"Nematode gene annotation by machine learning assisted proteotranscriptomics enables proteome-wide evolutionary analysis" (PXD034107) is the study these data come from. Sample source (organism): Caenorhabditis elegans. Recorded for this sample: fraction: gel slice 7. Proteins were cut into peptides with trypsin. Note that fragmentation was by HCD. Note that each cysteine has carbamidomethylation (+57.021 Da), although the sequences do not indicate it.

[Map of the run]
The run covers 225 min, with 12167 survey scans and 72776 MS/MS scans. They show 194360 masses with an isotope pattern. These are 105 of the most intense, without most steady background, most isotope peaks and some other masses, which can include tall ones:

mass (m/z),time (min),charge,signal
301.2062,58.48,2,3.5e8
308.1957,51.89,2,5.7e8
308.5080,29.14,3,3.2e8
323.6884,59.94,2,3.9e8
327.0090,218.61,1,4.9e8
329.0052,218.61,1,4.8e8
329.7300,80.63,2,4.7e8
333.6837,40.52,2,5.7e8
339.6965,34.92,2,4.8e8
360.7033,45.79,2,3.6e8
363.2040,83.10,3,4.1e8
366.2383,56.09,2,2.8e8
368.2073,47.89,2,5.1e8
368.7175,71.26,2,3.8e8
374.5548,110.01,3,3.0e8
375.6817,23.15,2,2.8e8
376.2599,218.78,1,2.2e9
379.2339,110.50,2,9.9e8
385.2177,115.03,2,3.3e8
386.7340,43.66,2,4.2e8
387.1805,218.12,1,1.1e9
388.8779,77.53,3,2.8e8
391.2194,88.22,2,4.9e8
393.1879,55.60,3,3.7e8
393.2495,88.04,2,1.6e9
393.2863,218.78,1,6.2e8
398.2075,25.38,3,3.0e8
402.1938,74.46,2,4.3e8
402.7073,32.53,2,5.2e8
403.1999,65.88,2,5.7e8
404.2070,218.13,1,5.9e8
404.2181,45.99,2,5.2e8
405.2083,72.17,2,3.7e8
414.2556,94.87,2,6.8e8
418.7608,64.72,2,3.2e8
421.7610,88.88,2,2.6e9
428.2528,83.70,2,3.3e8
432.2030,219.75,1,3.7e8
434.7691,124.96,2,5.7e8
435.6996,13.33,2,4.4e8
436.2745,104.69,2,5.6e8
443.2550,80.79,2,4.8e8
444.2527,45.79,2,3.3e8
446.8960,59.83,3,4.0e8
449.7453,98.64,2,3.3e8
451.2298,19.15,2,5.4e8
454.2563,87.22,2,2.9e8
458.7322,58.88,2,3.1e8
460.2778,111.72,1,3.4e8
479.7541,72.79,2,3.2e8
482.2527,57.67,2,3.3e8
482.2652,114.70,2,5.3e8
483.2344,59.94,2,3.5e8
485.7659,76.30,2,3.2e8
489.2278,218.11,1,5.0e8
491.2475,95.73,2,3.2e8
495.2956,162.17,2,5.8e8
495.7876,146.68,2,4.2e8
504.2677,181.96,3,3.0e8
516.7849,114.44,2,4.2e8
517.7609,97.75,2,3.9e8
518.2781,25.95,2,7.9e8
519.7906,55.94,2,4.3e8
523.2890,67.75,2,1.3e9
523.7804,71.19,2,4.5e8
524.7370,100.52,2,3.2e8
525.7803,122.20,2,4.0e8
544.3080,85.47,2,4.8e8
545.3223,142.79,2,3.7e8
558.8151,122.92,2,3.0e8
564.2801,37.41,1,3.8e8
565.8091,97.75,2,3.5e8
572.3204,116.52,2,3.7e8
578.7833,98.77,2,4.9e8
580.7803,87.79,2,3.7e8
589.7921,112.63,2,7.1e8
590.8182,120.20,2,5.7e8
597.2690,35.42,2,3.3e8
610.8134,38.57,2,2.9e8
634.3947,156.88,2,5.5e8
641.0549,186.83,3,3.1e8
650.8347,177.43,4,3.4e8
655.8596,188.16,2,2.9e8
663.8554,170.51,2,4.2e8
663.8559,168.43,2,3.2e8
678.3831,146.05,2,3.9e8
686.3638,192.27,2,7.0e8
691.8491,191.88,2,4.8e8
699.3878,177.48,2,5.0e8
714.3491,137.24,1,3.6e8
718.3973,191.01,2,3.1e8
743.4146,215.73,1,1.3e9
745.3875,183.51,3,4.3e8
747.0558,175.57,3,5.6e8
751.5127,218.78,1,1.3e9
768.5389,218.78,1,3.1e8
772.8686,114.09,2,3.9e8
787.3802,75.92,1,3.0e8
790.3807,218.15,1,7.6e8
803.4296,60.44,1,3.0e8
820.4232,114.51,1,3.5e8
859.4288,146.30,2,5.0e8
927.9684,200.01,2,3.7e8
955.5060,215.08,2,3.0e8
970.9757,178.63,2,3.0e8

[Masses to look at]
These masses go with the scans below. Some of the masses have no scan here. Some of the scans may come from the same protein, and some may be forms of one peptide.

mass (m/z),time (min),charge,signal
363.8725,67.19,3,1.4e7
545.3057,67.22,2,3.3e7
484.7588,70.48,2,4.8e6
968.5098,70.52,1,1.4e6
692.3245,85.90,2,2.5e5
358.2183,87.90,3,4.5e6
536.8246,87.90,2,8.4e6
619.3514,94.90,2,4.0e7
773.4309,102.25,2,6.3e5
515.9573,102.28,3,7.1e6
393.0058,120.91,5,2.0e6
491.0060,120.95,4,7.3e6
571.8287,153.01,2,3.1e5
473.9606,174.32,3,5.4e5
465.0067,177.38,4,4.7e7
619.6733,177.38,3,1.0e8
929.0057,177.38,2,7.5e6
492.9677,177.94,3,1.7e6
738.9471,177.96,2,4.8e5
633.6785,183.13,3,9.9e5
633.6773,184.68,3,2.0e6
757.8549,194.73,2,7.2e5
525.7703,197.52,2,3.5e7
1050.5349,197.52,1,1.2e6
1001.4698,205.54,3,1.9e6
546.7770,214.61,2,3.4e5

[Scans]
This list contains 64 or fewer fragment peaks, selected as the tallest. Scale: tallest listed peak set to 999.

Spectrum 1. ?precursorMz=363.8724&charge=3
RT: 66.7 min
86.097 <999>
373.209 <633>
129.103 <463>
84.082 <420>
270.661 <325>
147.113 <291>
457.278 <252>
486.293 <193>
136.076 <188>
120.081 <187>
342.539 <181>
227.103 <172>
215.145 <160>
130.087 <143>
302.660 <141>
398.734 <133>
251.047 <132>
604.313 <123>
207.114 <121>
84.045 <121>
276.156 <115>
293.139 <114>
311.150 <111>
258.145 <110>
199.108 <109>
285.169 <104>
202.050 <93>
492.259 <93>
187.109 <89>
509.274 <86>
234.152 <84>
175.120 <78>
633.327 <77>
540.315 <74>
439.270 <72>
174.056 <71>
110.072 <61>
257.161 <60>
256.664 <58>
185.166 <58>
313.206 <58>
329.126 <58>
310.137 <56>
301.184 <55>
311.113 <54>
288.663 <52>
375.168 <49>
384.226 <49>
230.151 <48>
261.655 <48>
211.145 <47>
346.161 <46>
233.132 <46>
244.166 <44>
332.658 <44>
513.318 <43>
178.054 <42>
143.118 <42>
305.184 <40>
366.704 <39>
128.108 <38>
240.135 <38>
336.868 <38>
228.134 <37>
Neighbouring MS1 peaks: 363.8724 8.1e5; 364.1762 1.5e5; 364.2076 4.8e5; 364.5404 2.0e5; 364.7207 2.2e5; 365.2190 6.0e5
Putative peptide: TKGGIM[Oxidation]LPEK
Reliability: secure
From: 10 kDa heat shock protein, mitochondrial (CELE_Y22D7AL.10, Q965Q1, Caenorhabditis elegans)
Annotation:
- 84.045: immonium E-H2O
- 84.082: immonium K-NH3
- 86.097: immonium L/I
- 129.103: y1-H2O
- 130.087: y1-NH3
- 147.113: y1
- 187.109: y3(2+)
- 199.108: internal PE-CO
- 211.145: internal LP
- 227.103: internal PE
- 228.134: internal GGI
- 230.151: b2
- 258.145: y2-H2O
- 276.156: y2
- 302.660: b6(2+)
- 342.539: prec-CH4SO(3+)
- 373.209: y3
- 375.168: internal GGIM[Oxidation]
- 439.270: b5-H2O
- 457.278: b5
- 486.293: y4
- 540.315: b6-CH4SO
- 604.313: b6
- 633.327: y5

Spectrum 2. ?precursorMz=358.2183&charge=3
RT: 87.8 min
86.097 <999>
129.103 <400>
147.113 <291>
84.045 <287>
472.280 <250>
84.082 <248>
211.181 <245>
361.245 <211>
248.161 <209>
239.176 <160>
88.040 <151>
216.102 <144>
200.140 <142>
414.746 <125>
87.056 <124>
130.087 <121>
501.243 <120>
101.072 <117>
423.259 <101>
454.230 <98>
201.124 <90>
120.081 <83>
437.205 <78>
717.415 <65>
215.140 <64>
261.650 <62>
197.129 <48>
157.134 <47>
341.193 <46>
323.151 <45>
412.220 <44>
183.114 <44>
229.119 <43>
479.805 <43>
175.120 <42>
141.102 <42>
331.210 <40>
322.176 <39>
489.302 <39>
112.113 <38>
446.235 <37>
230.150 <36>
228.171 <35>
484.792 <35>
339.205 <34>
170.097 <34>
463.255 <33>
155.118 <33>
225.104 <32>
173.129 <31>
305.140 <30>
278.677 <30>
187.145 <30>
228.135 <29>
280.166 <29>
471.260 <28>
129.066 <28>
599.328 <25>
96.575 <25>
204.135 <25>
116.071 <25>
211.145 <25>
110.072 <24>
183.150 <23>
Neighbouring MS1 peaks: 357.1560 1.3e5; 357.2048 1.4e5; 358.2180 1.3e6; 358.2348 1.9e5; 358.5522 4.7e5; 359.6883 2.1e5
Putative peptide: NLKDLQLTK
Reliability: secure
From: Large ribosomal subunit protein eL14 (rpl-14, Q9XVE9, Caenorhabditis elegans)
Annotation:
- 84.045: immonium Q-NH3
- 84.082: immonium K-NH3
- 86.097: immonium L/I
- 87.056: a1
- 88.040: immonium D
- 101.072: immonium Q
- 116.071: y2-NH3(2+)
- 129.103: y1-H2O
- 130.087: y1-NH3
- 147.113: y1
- 187.145: internal LT-CO
- 197.129: internal LT-H2O
- 200.140: a2
- 201.124: internal DL-CO
- 215.140: internal LT
- 228.135: b2
- 229.119: internal DL
- 230.150: y2-H2O
- 248.161: y2
- 339.205: b3-NH3
- 361.245: y3
- 414.746: y7-NH3(2+)
- 423.259: y7(2+)
- 454.230: b4-NH3
- 471.260: b4
- 472.280: y4-NH3
- 479.805: y8(2+)
- 489.302: y4
- 717.415: y6

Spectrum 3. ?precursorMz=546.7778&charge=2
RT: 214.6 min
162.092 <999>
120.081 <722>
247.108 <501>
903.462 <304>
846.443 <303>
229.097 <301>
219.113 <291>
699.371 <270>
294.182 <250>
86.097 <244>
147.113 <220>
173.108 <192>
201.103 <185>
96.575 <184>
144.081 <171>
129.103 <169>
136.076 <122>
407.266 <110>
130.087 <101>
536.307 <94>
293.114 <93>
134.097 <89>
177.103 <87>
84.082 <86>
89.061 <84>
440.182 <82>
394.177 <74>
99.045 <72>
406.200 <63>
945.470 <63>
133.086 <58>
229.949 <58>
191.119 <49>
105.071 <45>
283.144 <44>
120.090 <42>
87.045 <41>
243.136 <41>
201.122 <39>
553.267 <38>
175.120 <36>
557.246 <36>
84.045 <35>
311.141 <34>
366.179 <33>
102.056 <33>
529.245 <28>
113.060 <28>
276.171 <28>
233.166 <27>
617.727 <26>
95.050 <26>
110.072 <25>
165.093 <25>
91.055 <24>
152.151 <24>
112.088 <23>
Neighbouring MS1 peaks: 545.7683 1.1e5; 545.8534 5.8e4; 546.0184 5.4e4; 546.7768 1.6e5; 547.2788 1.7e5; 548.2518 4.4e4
Putative peptide: [Acetyl]-FGFYEIFK
Reliability: probable
From: Phosphate carrier protein, mitochondrial (F01G4.6, P40614, Caenorhabditis elegans)
Annotation:
- 84.045: immonium E-H2O
- 84.082: immonium K-NH3
- 86.097: immonium L/I
- 102.056: immonium E
- 120.081: immonium F
- 129.103: y1-H2O
- 130.087: y1-NH3
- 136.076: immonium Y
- 147.113: y1
- 162.092: a1
- 219.113: a2
- 229.097: b2-H2O
- 243.136: internal EI
- 247.108: b2
- 276.171: y2-H2O
- 283.144: internal FY-CO
- 293.114: internal YE
- 294.182: y2
- 311.141: internal FY
- 366.179: a3
- 394.177: b3
- 406.200: internal YEI
- 407.266: y3
- 440.182: internal FYE
- 529.245: a4
- 536.307: y4
- 553.267: internal FYEI
- 557.246: b4
- 699.371: y5
- 846.443: y6
- 903.462: y7

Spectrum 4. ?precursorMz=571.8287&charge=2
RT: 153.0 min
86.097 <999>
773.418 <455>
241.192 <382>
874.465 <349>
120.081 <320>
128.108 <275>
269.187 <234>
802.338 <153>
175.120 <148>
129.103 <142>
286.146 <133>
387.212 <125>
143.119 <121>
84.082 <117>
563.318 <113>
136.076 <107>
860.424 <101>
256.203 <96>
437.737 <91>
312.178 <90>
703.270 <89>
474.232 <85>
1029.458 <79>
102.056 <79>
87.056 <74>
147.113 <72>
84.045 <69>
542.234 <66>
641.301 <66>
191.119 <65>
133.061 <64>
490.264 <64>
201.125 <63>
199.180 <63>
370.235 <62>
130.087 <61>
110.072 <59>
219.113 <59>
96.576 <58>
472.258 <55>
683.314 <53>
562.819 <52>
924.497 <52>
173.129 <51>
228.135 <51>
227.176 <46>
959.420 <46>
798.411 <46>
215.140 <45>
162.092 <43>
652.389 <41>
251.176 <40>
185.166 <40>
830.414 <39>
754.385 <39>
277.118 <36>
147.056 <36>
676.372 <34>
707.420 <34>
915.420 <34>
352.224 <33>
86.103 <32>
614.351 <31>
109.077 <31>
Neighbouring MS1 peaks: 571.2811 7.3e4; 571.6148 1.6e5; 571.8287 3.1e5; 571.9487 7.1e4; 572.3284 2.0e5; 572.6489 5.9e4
Putative peptide: [Acetyl]-LITPSVVSER
Reliability: favoured
From: Small ribosomal subunit protein eS25 (rps-25, P52821, Caenorhabditis elegans), if the peptide is right
Annotation:
- 84.045: immonium E-H2O
- 86.097: immonium L/I
- 102.056: immonium E
- 128.108: a1
- 175.120: y1
- 215.140: internal IT
- 241.192: a2
- 251.176: b2-H2O
- 269.187: b2
- 352.224: b3-H2O
- 370.235: b3
- 387.212: y7(2+)
- 437.737: y8(2+)
- 472.258: y4-H2O
- 490.264: y4
- 562.819: prec-H2O(2+)
- 563.318: prec-NH3(2+)
- 676.372: y6
- 773.418: y7
- 874.465: y8

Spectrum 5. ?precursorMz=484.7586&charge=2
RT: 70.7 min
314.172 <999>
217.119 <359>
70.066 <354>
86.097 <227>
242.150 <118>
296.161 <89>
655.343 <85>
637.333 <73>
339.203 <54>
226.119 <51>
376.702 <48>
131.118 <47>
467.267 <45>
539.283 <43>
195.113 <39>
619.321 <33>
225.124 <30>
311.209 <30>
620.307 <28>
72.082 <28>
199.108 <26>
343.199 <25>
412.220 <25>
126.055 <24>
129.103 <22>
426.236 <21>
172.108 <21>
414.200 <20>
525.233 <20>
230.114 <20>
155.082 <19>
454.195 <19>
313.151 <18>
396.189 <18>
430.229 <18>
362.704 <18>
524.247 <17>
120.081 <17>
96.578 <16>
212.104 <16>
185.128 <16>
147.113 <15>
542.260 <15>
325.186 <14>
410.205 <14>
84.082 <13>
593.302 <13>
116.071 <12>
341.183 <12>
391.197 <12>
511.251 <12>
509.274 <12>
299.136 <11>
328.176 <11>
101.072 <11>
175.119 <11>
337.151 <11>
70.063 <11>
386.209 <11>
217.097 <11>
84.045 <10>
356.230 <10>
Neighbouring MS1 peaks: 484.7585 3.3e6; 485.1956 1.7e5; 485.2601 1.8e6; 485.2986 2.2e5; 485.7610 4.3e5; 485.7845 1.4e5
Putative peptide: IQTSPGAPPT
Reliability: secure
From: Phosphate carrier protein, mitochondrial (F01G4.6, P40614, Caenorhabditis elegans)
Annotation:
- 70.066: immonium P
- 84.045: immonium Q-NH3
- 86.097: immonium L/I
- 101.072: immonium Q
- 155.082: internal PG
- 195.113: internal PP
- 199.108: y2-H2O
- 212.104: internal QT-H2O
- 217.119: y2
- 225.124: b2-NH3
- 226.119: internal PGA
- 230.114: internal QT
- 242.150: b2
- 296.161: y3-H2O
- 313.151: internal SPGA
- 314.172: y3
- 325.186: b3-H2O
- 343.199: b3
- 412.220: b4-H2O
- 414.200: internal QTSP
- 430.229: b4
- 509.274: b5-H2O
- 539.283: y6
- 637.333: b7-H2O
- 655.343: b7

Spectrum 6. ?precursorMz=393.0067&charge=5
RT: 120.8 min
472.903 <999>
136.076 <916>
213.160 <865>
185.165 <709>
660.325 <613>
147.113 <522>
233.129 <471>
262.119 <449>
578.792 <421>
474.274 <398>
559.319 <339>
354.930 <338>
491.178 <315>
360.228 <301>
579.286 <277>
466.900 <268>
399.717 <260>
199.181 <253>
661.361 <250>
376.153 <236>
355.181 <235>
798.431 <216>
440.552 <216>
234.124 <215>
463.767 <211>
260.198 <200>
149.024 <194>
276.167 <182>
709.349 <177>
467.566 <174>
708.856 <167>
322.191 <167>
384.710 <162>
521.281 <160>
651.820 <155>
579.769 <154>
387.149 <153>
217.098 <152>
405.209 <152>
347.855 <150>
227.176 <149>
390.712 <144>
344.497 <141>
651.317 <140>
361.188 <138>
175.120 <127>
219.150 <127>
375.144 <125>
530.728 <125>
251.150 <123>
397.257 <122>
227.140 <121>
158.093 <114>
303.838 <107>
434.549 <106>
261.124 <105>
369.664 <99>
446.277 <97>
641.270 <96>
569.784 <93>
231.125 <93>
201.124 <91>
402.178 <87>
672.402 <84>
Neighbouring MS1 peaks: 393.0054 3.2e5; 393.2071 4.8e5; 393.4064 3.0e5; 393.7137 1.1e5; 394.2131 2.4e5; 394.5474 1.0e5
Putative peptide: IVFNAPYDDKHTYHIK
Reliability: secure
From: Major sperm protein 32 (msp-32, P53018, Caenorhabditis elegans) (or a close relative)
Annotation:
- 136.076: immonium Y
- 147.113: y1
- 185.165: a2
- 213.160: b2
- 233.129: internal PY-CO
- 234.124: internal FN-CO
- 251.150: internal HI
- 260.198: y2
- 261.124: internal PY
- 262.119: internal FN
- 347.855: y8(3+)
- 360.228: b3
- 361.188: internal VFN
- 376.153: internal PYD
- 390.712: y6-H2O(2+)
- 397.257: y3
- 399.717: y6(2+)
- 402.178: internal HTY
- 440.552: y10(3+)
- 446.277: a4
- 463.767: y7(2+)
- 472.903: y11(3+)
- 474.274: b4
- 491.178: internal PYDD
- 521.281: y8(2+)
- 569.784: y9-H2O(2+)
- 578.792: y9(2+)
- 651.317: y10-H2O(2+)
- 651.820: y10-H2O(2+) isotope
- 660.325: y10(2+)
- 708.856: y11(2+)
- 798.431: y6

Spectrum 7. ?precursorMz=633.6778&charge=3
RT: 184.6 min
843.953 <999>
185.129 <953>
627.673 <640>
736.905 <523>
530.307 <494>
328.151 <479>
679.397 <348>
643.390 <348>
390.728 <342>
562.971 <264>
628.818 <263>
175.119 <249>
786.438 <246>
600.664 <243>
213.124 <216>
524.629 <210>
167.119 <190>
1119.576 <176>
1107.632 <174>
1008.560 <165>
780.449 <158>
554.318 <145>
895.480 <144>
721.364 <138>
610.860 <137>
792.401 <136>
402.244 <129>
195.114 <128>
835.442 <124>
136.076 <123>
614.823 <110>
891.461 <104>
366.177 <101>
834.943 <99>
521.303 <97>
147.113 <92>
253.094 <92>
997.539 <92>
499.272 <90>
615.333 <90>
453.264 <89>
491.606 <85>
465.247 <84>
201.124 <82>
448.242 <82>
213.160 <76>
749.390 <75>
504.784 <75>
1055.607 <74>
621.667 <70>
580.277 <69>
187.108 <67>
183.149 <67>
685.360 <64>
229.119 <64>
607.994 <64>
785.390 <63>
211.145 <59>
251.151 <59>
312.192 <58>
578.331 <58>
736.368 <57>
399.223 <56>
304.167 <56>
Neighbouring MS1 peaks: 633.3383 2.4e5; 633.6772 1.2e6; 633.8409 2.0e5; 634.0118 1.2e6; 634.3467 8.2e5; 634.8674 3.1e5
Putative peptide: [Acetyl]-GLDVDHLVIEHINVQR
Reliability: favoured
From: Large ribosomal subunit protein uL22 (rpl-17, Q9BL19, Caenorhabditis elegans), if the peptide is right
Annotation:
- 175.119: y1
- 185.129: a2
- 195.114: b2-H2O
- 201.124: internal LD-CO
- 213.124: b2
- 213.160: internal LV
- 229.119: internal LD
- 251.151: internal HL
- 253.094: internal DH
- 328.151: b3
- 366.177: internal DHL
- 402.244: y3
- 448.242: y7(2+)
- 465.247: internal VDHL
- 504.784: y8(2+)
- 524.629: y13(3+)
- 554.318: y9(2+)
- 562.971: y14(3+)
- 600.664: y15(3+)
- 610.860: y10(2+)
- 627.673: prec-H2O(3+)
- 679.397: y11(2+)
- 736.905: y12(2+)
- 749.390: b13(2+)
- 786.438: y13(2+)
- 834.943: y14-H2O(2+)
- 835.442: y14-NH3(2+)
- 843.953: y14(2+)
- 891.461: b8
- 895.480: y7
- 1008.560: y8
- 1107.632: y9

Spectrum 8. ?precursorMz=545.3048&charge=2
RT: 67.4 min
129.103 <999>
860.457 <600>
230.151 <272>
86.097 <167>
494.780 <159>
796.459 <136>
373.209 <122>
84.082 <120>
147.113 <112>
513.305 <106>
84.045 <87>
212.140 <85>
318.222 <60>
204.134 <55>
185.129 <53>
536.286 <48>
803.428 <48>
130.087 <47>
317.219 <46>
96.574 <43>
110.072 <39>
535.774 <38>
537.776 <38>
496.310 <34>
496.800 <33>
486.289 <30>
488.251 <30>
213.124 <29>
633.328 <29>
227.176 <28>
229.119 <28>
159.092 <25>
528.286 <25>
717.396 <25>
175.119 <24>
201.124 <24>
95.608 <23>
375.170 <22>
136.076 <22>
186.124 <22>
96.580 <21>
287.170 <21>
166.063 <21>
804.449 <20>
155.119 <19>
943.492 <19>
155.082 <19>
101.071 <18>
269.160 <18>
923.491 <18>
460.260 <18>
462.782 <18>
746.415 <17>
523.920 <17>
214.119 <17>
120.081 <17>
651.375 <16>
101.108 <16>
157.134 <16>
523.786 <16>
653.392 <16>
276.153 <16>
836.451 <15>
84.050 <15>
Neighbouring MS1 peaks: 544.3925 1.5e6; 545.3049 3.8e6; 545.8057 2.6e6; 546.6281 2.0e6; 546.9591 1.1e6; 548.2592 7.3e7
The same neutral mass as scan 1, in a different charge state. Shared peaks include scan 1's b2, y1, y2, y3, y4 and y5.
Putative peptide: TKGGIM[Oxidation]LPEK
Reliability: secure
From: 10 kDa heat shock protein, mitochondrial (CELE_Y22D7AL.10, Q965Q1, Caenorhabditis elegans)
Annotation:
- 84.045: immonium E-H2O
- 84.082: immonium K-NH3
- 86.097: immonium L/I
- 101.108: immonium K
- 129.103: y1-H2O
- 130.087: y1-NH3
- 147.113: y1
- 186.124: internal KG
- 212.140: b2-H2O
- 213.124: b2-NH3
- 230.151: b2
- 269.160: b3-H2O
- 276.153: y2
- 287.170: b3
- 373.209: y3
- 375.170: internal GGIM[Oxidation]
- 462.782: y9-CH4SO(2+)
- 486.289: y4
- 494.780: y9(2+)
- 513.305: prec-CH4SO(2+)
- 633.328: y5
- 717.396: b7
- 746.415: y6
- 796.459: y8-CH4SO
- 803.428: y7
- 860.457: y8
- 943.492: b9

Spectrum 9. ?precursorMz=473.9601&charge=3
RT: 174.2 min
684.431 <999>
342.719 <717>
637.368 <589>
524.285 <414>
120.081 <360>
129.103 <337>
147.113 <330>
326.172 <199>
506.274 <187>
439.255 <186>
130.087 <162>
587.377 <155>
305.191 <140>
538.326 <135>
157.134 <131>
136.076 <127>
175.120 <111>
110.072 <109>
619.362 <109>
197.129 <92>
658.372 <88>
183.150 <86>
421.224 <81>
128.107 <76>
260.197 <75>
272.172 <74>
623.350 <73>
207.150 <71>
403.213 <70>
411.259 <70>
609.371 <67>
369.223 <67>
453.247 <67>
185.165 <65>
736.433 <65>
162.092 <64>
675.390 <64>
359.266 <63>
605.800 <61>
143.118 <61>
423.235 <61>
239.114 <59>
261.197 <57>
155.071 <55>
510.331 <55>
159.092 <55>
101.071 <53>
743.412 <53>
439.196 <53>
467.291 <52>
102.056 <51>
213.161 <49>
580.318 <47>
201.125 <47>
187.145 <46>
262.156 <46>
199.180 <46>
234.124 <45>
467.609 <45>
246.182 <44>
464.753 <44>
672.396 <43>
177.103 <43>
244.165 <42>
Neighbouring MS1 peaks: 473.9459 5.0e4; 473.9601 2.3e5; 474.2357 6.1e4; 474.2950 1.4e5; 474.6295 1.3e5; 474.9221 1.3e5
Putative peptide: ITHTAIVPLDLVK
Reliability: secure
From: Phosphate carrier protein, mitochondrial (F01G4.6, P40614, Caenorhabditis elegans)
Annotation:
- 110.072: immonium H
- 129.103: y1-H2O
- 130.087: y1-NH3
- 147.113: y1
- 185.165: internal IV-CO
- 187.145: a2
- 197.129: b2-H2O
- 213.161: internal IV
- 239.114: internal TH
- 246.182: y2
- 326.172: internal PLD
- 342.719: y6(2+)
- 359.266: y3
- 423.235: internal HTAI
- 439.255: internal PLDL
- 453.247: b4
- 506.274: b5-H2O
- 524.285: b5
- 538.326: internal PLDLV
- 587.377: y5
- 609.371: a6
- 619.362: b6-H2O
- 637.368: b6
- 684.431: y6
- 736.433: b7

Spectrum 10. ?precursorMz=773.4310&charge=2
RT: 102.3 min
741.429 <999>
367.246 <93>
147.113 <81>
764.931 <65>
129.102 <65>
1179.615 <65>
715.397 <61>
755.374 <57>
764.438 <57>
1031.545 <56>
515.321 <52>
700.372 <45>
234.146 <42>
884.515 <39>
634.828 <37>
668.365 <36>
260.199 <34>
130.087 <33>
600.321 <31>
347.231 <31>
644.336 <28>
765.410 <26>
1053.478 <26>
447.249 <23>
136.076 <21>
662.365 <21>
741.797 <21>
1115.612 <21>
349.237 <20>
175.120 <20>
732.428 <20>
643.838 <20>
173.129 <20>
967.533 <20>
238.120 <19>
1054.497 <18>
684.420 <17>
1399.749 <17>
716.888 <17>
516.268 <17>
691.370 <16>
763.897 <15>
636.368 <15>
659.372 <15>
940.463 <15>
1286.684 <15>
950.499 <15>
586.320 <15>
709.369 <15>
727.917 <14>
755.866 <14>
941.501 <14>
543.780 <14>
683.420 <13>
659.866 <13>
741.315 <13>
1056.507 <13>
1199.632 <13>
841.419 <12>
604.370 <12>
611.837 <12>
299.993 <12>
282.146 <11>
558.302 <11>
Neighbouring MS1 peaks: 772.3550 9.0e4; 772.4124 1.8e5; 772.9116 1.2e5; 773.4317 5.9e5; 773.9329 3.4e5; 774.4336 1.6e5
Putative peptide: LPRPPPPEM[Oxidation]PASLK
Reliability: secure
From: Phosphate carrier protein, mitochondrial (F01G4.6, P40614, Caenorhabditis elegans)
Annotation:
- 129.102: y1-H2O
- 130.087: y1-NH3
- 147.113: y1
- 260.199: y2
- 347.231: y3
- 349.237: b3-H2O
- 367.246: b3
- 515.321: y5
- 516.268: b9(2+)
- 600.321: b11(2+)
- 634.828: b12-H2O(2+)
- 643.838: b12(2+)
- 644.336: y6-H2O
- 662.365: y6
- 668.365: y12(2+)
- 691.370: b13-H2O(2+)
- 700.372: b13(2+)
- 716.888: y13(2+)
- 741.429: prec-CH4SO(2+)
- 764.438: prec-H2O(2+)
- 764.931: prec-NH3(2+)
- 884.515: b8
- 1031.545: b9
- 1115.612: y11-CH4SO
- 1179.615: y11
- 1199.632: b11
- 1286.684: b12
- 1399.749: b13

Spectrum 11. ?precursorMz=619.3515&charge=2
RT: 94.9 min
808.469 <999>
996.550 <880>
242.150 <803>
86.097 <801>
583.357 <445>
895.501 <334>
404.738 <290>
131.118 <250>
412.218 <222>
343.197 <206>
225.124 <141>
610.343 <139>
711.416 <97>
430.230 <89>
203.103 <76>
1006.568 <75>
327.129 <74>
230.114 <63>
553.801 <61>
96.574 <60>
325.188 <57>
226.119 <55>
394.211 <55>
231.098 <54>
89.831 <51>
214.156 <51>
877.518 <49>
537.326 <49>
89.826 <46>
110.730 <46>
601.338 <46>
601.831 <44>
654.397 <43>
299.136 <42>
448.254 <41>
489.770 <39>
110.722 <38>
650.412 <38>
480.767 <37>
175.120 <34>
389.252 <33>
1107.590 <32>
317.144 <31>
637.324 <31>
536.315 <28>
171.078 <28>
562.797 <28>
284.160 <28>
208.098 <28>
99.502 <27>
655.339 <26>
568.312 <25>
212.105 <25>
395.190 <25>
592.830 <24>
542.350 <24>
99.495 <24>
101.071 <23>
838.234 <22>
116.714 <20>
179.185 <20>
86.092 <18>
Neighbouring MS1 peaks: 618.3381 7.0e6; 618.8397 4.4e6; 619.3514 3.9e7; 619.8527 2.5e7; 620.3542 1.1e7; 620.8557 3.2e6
Relative to scan 5, this peptide measures about 269.19 Da heavier. Shared peaks include that scan's b2, b3, b4 and b7. Moved by the same mass: that scan's y3 to 583.357 (y5 here), y6 to 808.469 (y8 here).
Putative peptide: IQTSPGAPPTLR
Reliability: secure
From: Phosphate carrier protein, mitochondrial (F01G4.6, P40614, Caenorhabditis elegans)
Annotation:
- 86.097: immonium L/I
- 101.071: immonium Q
- 175.120: y1
- 212.105: internal QT-H2O
- 214.156: a2
- 225.124: b2-NH3
- 226.119: internal PGA
- 230.114: internal QT
- 242.150: b2
- 299.136: internal QTS-H2O
- 317.144: internal QTS
- 325.188: b3-H2O
- 343.197: b3
- 389.252: y3
- 404.738: y8(2+)
- 412.218: b4-H2O
- 430.230: b4
- 448.254: y9(2+)
- 489.770: y10-H2O(2+)
- 553.801: y11-H2O(2+)
- 583.357: y5
- 610.343: prec-H2O(2+)
- 654.397: y6
- 655.339: b7
- 711.416: y7
- 808.469: y8
- 895.501: y9
- 996.550: y10
- 1107.590: y11-NH3

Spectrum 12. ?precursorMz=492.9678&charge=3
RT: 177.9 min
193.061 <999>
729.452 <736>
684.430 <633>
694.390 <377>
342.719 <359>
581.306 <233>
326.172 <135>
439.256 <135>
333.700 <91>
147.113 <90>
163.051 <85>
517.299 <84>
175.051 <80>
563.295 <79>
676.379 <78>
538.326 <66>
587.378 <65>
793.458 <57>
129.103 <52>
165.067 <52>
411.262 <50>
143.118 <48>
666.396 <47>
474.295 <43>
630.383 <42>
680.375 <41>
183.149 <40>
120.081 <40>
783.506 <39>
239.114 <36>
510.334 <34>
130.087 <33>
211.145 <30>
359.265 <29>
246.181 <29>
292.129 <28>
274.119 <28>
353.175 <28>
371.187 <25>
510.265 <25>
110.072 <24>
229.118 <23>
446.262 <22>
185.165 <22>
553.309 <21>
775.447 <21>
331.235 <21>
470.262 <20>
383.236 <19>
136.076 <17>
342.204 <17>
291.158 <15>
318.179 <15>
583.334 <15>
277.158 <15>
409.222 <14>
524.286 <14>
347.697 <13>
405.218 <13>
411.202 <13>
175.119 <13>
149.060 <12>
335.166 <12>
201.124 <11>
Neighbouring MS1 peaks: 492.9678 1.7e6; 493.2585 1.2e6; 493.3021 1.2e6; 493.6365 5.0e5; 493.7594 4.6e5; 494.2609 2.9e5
Compared with scan 9, the neutral mass is about 57.02 Da heavier. Shared peaks include scan 9's y1, y2, y3, y5, y6 and y6(2+). Shifted by that mass: scan 9's b4 to 510.265 (b5 here), b5 to 581.306 (b6 here), b6 to 694.390 (b7 here), b7 to 793.458 (b8 here).
Putative peptide: GITHTAIVPLDLVK
Reliability: secure
From: Phosphate carrier protein, mitochondrial (F01G4.6, P40614, Caenorhabditis elegans)
Annotation:
- 110.072: immonium H
- 129.103: y1-H2O
- 130.087: y1-NH3
- 143.118: a2
- 147.113: y1
- 183.149: internal PL-CO
- 201.124: internal LD-CO
- 211.145: internal PL
- 229.118: internal LD
- 239.114: internal TH
- 246.181: y2
- 291.158: b6(2+)
- 326.172: internal PLD
- 342.204: internal LDL
- 342.719: y6(2+)
- 347.697: b7(2+)
- 359.265: y3
- 409.222: b4
- 411.202: internal THTA
- 439.256: internal PLDL
- 474.295: y4
- 510.265: b5
- 538.326: internal PLDLV
- 553.309: a6
- 563.295: b6-H2O
- 581.306: b6
- 587.378: y5
- 666.396: a7
- 676.379: b7-H2O
- 684.430: y6
- 694.390: b7
- 775.447: b8-H2O
- 783.506: y7
- 793.458: b8

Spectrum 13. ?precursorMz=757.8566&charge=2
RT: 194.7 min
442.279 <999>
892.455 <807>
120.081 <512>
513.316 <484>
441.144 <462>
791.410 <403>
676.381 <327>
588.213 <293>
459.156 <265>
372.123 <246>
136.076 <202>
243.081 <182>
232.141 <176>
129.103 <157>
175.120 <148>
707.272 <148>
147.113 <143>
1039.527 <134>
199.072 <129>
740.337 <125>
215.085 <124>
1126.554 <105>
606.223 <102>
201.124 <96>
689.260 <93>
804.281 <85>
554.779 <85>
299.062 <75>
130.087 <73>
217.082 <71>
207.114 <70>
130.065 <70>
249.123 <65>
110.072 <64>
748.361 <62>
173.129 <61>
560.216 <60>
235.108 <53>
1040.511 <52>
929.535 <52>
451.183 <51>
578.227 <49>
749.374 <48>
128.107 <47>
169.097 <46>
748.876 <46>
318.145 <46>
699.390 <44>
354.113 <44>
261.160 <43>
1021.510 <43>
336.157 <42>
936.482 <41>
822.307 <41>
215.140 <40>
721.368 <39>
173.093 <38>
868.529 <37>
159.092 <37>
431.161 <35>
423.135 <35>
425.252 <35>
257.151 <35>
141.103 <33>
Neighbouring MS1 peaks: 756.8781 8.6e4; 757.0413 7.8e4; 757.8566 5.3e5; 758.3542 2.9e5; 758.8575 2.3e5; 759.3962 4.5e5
Putative peptide: CVESFTDYAPLGR
Reliability: secure
From: Elongation factor 1-alpha (eef-1A.1, P53013, Caenorhabditis elegans)
Annotation:
- 120.081: immonium F
- 136.076: immonium Y
- 141.103: internal AP-CO
- 169.097: internal AP
- 175.120: y1
- 199.072: internal ES-H2O
- 207.114: internal SF-CO
- 217.082: internal ES
- 232.141: y2
- 235.108: internal SF
- 249.123: internal FT
- 318.145: internal SFT-H2O
- 336.157: internal SFT
- 425.252: y4-NH3
- 442.279: y4
- 451.183: internal SFTD
- 513.316: y5
- 554.779: y10-H2O(2+)
- 676.381: y6
- 791.410: y7
- 892.455: y8
- 1021.510: y9-H2O
- 1039.527: y9
- 1126.554: y10

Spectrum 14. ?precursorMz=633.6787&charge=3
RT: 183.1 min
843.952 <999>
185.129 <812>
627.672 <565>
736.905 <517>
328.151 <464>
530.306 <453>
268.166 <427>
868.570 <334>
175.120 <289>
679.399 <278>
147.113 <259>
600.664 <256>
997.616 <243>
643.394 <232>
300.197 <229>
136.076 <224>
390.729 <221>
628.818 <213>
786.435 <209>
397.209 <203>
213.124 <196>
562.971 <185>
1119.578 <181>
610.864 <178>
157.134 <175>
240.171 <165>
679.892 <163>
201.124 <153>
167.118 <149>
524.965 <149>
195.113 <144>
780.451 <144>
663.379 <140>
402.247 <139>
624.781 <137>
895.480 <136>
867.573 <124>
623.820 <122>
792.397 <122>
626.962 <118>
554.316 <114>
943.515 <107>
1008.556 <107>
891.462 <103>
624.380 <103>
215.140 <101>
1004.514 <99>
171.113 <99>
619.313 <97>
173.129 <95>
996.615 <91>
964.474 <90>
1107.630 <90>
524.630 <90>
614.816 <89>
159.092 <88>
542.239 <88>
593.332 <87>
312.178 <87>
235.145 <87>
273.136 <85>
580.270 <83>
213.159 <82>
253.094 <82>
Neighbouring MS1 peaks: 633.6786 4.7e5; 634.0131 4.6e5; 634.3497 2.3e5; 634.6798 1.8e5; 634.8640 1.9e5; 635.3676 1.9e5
Putative peptide: [Acetyl]-GLDVDHLVIEHINVQR
Reliability: favoured
From: Large ribosomal subunit protein uL22 (rpl-17, Q9BL19, Caenorhabditis elegans), if the peptide is right
Annotation:
- 175.120: y1
- 185.129: a2
- 195.113: b2-H2O
- 213.124: b2
- 213.159: internal LV
- 253.094: internal DH
- 328.151: b3
- 402.247: y3
- 524.630: y13(3+)
- 524.965: y13(3+) isotope
- 542.239: b5
- 554.316: y9(2+)
- 562.971: y14(3+)
- 600.664: y15(3+)
- 610.864: y10(2+)
- 627.672: prec-H2O(3+)
- 679.399: y11(2+)
- 736.905: y12(2+)
- 786.435: y13(2+)
- 792.397: b7
- 843.952: y14(2+)
- 891.462: b8
- 895.480: y7
- 1008.556: y8
- 1107.630: y9

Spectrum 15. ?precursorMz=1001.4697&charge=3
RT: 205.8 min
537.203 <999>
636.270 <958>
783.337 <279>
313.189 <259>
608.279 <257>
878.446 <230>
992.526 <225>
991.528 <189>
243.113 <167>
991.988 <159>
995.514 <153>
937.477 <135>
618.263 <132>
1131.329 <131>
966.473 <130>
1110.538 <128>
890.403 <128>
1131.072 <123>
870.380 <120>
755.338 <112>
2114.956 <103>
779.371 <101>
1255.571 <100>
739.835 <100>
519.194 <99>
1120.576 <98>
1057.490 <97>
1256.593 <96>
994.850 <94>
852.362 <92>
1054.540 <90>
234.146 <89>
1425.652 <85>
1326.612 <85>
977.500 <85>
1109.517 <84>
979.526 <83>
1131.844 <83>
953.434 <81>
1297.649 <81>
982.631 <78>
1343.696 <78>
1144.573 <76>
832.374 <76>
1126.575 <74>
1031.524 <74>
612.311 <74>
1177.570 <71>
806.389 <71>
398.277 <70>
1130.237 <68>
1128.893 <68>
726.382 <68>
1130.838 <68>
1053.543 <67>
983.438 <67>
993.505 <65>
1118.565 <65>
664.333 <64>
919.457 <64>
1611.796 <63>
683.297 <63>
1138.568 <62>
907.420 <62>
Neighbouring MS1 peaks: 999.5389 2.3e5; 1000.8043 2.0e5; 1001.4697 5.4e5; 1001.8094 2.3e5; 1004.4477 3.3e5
Putative peptide: NM[Oxidation]ITGTSQADCAVLVVACGTGEFEAGISK
Reliability: uncertain
From: Elongation factor 1-alpha (eef-1A.1, P53013, Caenorhabditis elegans), if the peptide is right
Annotation:
- 234.146: y2
- 919.457: y9-H2O
- 937.477: y9
- 1255.571: y12
- 1326.612: y13
- 1425.652: y14

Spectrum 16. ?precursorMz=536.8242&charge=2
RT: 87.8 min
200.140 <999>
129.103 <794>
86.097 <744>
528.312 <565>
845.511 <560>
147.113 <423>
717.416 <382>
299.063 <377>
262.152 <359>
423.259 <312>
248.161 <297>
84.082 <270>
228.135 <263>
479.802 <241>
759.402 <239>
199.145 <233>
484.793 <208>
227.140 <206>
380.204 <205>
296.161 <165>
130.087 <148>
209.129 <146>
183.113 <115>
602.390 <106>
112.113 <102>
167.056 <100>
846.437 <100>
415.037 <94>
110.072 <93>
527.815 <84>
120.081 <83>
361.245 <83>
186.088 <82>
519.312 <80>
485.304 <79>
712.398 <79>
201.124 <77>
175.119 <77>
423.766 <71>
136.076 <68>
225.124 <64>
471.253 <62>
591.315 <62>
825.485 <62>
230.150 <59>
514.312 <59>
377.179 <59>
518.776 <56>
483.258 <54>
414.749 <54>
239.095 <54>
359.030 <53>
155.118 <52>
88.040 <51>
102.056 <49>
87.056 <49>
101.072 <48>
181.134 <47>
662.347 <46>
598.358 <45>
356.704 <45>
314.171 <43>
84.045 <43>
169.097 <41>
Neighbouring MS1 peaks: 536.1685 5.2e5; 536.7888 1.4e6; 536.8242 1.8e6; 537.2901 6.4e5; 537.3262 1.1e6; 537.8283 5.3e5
Same neutral mass as scan 2, in a different charge state and at about the same time. Recurring here: that scan's b2, b4, y1, y2, y3, y6, y7(2+) and y8(2+).
Putative peptide: NLKDLQLTK
Reliability: secure
From: Large ribosomal subunit protein eL14 (rpl-14, Q9XVE9, Caenorhabditis elegans)
Annotation:
- 84.045: immonium Q-NH3
- 84.082: immonium K-NH3
- 86.097: immonium L/I
- 87.056: a1
- 88.040: immonium D
- 101.072: immonium Q
- 129.103: y1-H2O
- 130.087: y1-NH3
- 147.113: y1
- 200.140: a2
- 228.135: b2
- 230.150: y2-H2O
- 248.161: y2
- 356.704: b6(2+)
- 361.245: y3
- 414.749: y7-NH3(2+)
- 423.259: y7(2+)
- 471.253: b4
- 479.802: y8(2+)
- 527.815: prec-H2O(2+)
- 528.312: prec-NH3(2+)
- 602.390: y5
- 712.398: b6
- 717.416: y6
- 825.485: b7
- 845.511: y7

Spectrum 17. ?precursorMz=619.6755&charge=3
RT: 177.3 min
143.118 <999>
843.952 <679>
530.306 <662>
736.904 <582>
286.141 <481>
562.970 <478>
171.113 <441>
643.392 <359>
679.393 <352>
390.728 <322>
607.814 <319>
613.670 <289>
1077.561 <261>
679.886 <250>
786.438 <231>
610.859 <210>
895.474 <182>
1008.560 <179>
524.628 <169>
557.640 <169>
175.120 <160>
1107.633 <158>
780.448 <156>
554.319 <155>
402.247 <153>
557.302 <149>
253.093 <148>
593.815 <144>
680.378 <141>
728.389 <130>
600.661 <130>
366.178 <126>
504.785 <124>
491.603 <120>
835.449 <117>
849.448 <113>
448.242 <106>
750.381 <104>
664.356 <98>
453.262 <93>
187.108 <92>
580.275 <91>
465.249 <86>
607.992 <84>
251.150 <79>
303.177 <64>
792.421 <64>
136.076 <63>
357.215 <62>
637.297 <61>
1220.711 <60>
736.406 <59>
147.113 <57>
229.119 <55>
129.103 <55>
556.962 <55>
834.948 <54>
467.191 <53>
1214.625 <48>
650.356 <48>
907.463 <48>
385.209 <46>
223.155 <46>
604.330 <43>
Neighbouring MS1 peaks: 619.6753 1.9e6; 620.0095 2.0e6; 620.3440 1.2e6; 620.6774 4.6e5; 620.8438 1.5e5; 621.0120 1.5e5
Putative peptide: GLDVDHLVIEHINVQR
Reliability: secure
From: Large ribosomal subunit protein uL22 (rpl-17, Q9BL19, Caenorhabditis elegans)
Annotation:
- 143.118: a2
- 171.113: b2
- 175.120: y1
- 223.155: internal HL-CO
- 229.119: internal LD
- 251.150: internal HL
- 253.093: internal DH
- 286.141: b3
- 303.177: y2
- 357.215: a4
- 366.178: internal DHL
- 385.209: b4
- 402.247: y3
- 448.242: y7(2+)
- 465.249: internal VDHL
- 467.191: internal DVDH
- 504.785: y8(2+)
- 524.628: y13(3+)
- 554.319: y9(2+)
- 562.970: y14(3+)
- 600.661: y15(3+)
- 610.859: y10(2+)
- 613.670: prec-H2O(3+)
- 637.297: b6
- 679.393: y11(2+)
- 728.389: b13(2+)
- 736.904: y12(2+)
- 750.381: b7
- 786.438: y13(2+)
- 834.948: y14-H2O(2+)
- 843.952: y14(2+)
- 849.448: b8
- 895.474: y7
- 1008.560: y8
- 1107.633: y9
- 1220.711: y10

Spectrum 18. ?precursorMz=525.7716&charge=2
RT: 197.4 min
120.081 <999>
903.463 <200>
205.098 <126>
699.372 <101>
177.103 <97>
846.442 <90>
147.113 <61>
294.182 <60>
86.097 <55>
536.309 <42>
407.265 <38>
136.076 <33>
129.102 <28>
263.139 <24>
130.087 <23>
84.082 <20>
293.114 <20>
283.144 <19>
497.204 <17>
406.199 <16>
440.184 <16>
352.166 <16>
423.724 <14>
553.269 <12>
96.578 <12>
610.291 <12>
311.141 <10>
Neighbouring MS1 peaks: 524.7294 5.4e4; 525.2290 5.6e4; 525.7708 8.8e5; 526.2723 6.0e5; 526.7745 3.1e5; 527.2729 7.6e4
Against scan 3, this peptide measures about 42.01 Da lighter. Shared peaks include scan 3's y1, y2, y3, y4, y5, y6 and y7. Moved by the same mass: scan 3's b2 to 205.098, b3 to 352.166.
Putative peptide: FGFYEIFK
Reliability: secure
From: Phosphate carrier protein, mitochondrial (F01G4.6, P40614, Caenorhabditis elegans)
Annotation:
- 84.082: immonium K-NH3
- 86.097: immonium L/I
- 120.081: immonium F
- 129.102: y1-H2O
- 130.087: y1-NH3
- 136.076: immonium Y
- 147.113: y1
- 177.103: a2
- 205.098: b2
- 283.144: internal FY-CO
- 293.114: internal YE
- 294.182: y2
- 311.141: internal FY
- 352.166: b3
- 406.199: internal YEI
- 407.265: y3
- 423.724: y6(2+)
- 440.184: internal FYE
- 497.204: internal GFYE
- 536.309: y4
- 553.269: internal FYEI
- 699.372: y5
- 846.442: y6
- 903.463: y7

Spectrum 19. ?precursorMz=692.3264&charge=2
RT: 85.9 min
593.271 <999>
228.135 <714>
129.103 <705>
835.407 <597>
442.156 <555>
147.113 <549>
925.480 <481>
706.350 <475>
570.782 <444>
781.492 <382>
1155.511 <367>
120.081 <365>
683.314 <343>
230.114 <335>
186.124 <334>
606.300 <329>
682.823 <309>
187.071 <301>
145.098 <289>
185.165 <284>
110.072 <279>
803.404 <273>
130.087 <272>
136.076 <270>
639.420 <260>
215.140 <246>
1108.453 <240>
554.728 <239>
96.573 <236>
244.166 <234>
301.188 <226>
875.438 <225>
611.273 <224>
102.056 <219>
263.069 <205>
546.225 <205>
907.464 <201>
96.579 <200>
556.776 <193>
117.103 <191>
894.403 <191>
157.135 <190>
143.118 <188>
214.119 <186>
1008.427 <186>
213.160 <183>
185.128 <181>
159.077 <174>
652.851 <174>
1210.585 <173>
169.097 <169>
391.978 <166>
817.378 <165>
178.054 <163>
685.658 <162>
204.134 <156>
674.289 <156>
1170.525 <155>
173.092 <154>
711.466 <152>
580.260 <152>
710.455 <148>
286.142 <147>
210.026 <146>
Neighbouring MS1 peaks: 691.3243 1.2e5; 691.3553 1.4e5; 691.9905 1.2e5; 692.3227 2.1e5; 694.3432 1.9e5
Putative peptide: VQFNSDVPSSM[Oxidation]R via the M+1 peak
Reliability: favoured
From: Cytochrome c oxidase assembly protein COX11, mitochondrial (cox-11, Q95QD5, Caenorhabditis elegans), if the peptide is right
Annotation:
- 120.081: immonium F
- 228.135: b2
- 593.271: y5
- 682.823: prec-H2O(2+)
- 683.314: prec-NH3(2+)
- 894.403: y8
- 1155.511: y10

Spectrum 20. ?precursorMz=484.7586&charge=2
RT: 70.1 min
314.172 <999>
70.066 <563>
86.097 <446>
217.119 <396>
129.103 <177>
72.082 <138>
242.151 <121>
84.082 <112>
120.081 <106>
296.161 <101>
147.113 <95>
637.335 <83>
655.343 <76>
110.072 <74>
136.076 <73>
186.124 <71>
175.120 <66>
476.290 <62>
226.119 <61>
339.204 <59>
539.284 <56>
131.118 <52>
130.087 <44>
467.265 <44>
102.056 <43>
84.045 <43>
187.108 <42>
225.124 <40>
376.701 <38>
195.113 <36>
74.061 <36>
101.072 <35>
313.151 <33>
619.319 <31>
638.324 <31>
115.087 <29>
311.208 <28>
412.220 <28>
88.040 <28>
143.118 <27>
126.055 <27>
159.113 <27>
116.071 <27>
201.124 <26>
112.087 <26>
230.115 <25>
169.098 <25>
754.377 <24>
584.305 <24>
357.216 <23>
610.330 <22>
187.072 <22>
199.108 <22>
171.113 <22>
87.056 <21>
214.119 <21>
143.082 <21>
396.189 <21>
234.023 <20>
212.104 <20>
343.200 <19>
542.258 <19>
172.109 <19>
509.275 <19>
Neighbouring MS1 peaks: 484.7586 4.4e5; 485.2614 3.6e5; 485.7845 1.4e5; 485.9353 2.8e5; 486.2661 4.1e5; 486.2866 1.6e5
The same precursor as scan 5. The peaks in common include that scan's b2, b3, b7, y2, y3 and y6.
Putative peptide: IQTSPGAPPT
Reliability: secure
From: Phosphate carrier protein, mitochondrial (F01G4.6, P40614, Caenorhabditis elegans)
Annotation:
- 70.066: immonium P
- 74.061: immonium T
- 84.045: immonium Q-NH3
- 86.097: immonium L/I
- 101.072: immonium Q
- 102.056: y1-H2O
- 169.098: internal AP
- 195.113: internal PP
- 199.108: y2-H2O
- 212.104: internal QT-H2O
- 217.119: y2
- 225.124: b2-NH3
- 226.119: internal PGA
- 230.115: internal QT
- 242.151: b2
- 296.161: y3-H2O
- 313.151: internal SPGA
- 314.172: y3
- 343.200: b3
- 412.220: b4-H2O
- 509.275: b5-H2O
- 539.284: y6
- 584.305: b6
- 637.335: b7-H2O
- 655.343: b7

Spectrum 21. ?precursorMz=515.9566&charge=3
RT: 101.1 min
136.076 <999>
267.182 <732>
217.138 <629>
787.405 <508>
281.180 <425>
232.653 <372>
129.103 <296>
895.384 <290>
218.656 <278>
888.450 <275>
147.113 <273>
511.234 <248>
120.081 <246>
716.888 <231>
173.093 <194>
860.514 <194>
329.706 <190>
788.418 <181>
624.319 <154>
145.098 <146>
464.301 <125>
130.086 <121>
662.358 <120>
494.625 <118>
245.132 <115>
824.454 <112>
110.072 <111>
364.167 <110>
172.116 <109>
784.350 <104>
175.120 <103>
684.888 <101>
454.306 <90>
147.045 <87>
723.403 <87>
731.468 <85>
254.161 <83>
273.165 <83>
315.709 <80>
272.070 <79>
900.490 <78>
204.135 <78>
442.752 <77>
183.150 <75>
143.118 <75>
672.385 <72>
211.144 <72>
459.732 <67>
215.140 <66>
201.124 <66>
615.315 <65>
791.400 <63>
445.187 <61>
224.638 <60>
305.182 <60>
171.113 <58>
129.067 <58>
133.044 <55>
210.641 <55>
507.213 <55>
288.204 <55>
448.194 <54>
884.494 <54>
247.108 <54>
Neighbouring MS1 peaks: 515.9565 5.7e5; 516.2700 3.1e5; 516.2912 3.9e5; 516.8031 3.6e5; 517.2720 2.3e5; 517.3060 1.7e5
The same neutral mass as scan 10, at another charge. The peaks in common include that scan's b8, y1, y6 and y13(2+).
Putative peptide: LPRPPPPEM[Oxidation]PASLK
Reliability: secure
From: Phosphate carrier protein, mitochondrial (F01G4.6, P40614, Caenorhabditis elegans)
Annotation:
- 129.103: y1-H2O
- 130.086: y1-NH3
- 147.113: y1
- 175.120: b3-H2O(2+)
- 183.150: a2
- 201.124: y4-NH3(2+)
- 211.144: b2
- 232.653: b4(2+)
- 281.180: b5(2+)
- 329.706: b6(2+)
- 442.752: b8(2+)
- 464.301: b4
- 494.625: prec-CH4SO(3+)
- 662.358: y6
- 684.888: y13-CH4SO(2+)
- 716.888: y13(2+)
- 791.400: y7
- 824.454: y8-CH4SO
- 884.494: b8
- 888.450: y8

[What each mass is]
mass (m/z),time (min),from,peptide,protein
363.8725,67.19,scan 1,TKGGIM[Oxidation]LPEK,"10 kDa heat shock protein, mitochondrial (Q965Q1)"
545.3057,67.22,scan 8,TKGGIM[Oxidation]LPEK,"10 kDa heat shock protein, mitochondrial (Q965Q1)"
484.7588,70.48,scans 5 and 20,IQTSPGAPPT,F01G4.6
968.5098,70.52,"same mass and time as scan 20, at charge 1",IQTSPGAPPT,F01G4.6
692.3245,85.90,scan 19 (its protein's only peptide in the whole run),VQFNSDVPSSM[Oxidation]R via the M+1 peak (uncertain),"cox-11, if the peptide is right (rests on one peptide)"
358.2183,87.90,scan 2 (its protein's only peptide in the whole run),NLKDLQLTK,rpl-14 (rests on one peptide)
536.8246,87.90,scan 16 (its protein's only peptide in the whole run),NLKDLQLTK,rpl-14 (rests on one peptide)
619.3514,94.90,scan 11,IQTSPGAPPTLR,F01G4.6
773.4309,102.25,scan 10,LPRPPPPEM[Oxidation]PASLK,F01G4.6
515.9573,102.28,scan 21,LPRPPPPEM[Oxidation]PASLK,F01G4.6
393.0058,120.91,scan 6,IVFNAPYDDKHTYHIK,msp-32 (or a close relative)
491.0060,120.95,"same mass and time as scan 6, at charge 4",IVFNAPYDDKHTYHIK,msp-32 (or a close relative)
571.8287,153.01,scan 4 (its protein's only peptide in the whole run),[Acetyl]-LITPSVVSER (uncertain),"rps-25, if the peptide is right (rests on one peptide)"
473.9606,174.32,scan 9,ITHTAIVPLDLVK,F01G4.6
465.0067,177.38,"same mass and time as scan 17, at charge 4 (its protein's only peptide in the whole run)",GLDVDHLVIEHINVQR,rpl-17 (rests on one peptide)
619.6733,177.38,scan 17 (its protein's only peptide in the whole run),GLDVDHLVIEHINVQR,rpl-17 (rests on one peptide)
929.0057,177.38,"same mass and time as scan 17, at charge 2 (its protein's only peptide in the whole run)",GLDVDHLVIEHINVQR,rpl-17 (rests on one peptide)
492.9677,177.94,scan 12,GITHTAIVPLDLVK,F01G4.6
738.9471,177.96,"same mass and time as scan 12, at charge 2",GITHTAIVPLDLVK,F01G4.6
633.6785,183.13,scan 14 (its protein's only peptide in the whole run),[Acetyl]-GLDVDHLVIEHINVQR (uncertain),"rpl-17, if the peptide is right (rests on one peptide)"
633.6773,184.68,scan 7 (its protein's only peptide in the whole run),[Acetyl]-GLDVDHLVIEHINVQR (uncertain),"rpl-17, if the peptide is right (rests on one peptide)"
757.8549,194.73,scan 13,CVESFTDYAPLGR,eef-1A.1
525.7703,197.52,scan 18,FGFYEIFK,F01G4.6
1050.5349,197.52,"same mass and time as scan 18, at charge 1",FGFYEIFK,F01G4.6
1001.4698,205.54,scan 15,NM[Oxidation]ITGTSQADCAVLVVACGTGEFEAGISK (uncertain),"eef-1A.1, if the peptide is right"
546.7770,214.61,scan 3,[Acetyl]-FGFYEIFK,F01G4.6

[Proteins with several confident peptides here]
- Scans 3, 5, 9, 10, 11, 12, 18, 20 and 21: 6 peptides of Phosphate carrier protein, mitochondrial (F01G4.6, P40614, Caenorhabditis elegans). These scans cover residues 55-68, 116-123, 168-179 and 320-333 of its 340 residues.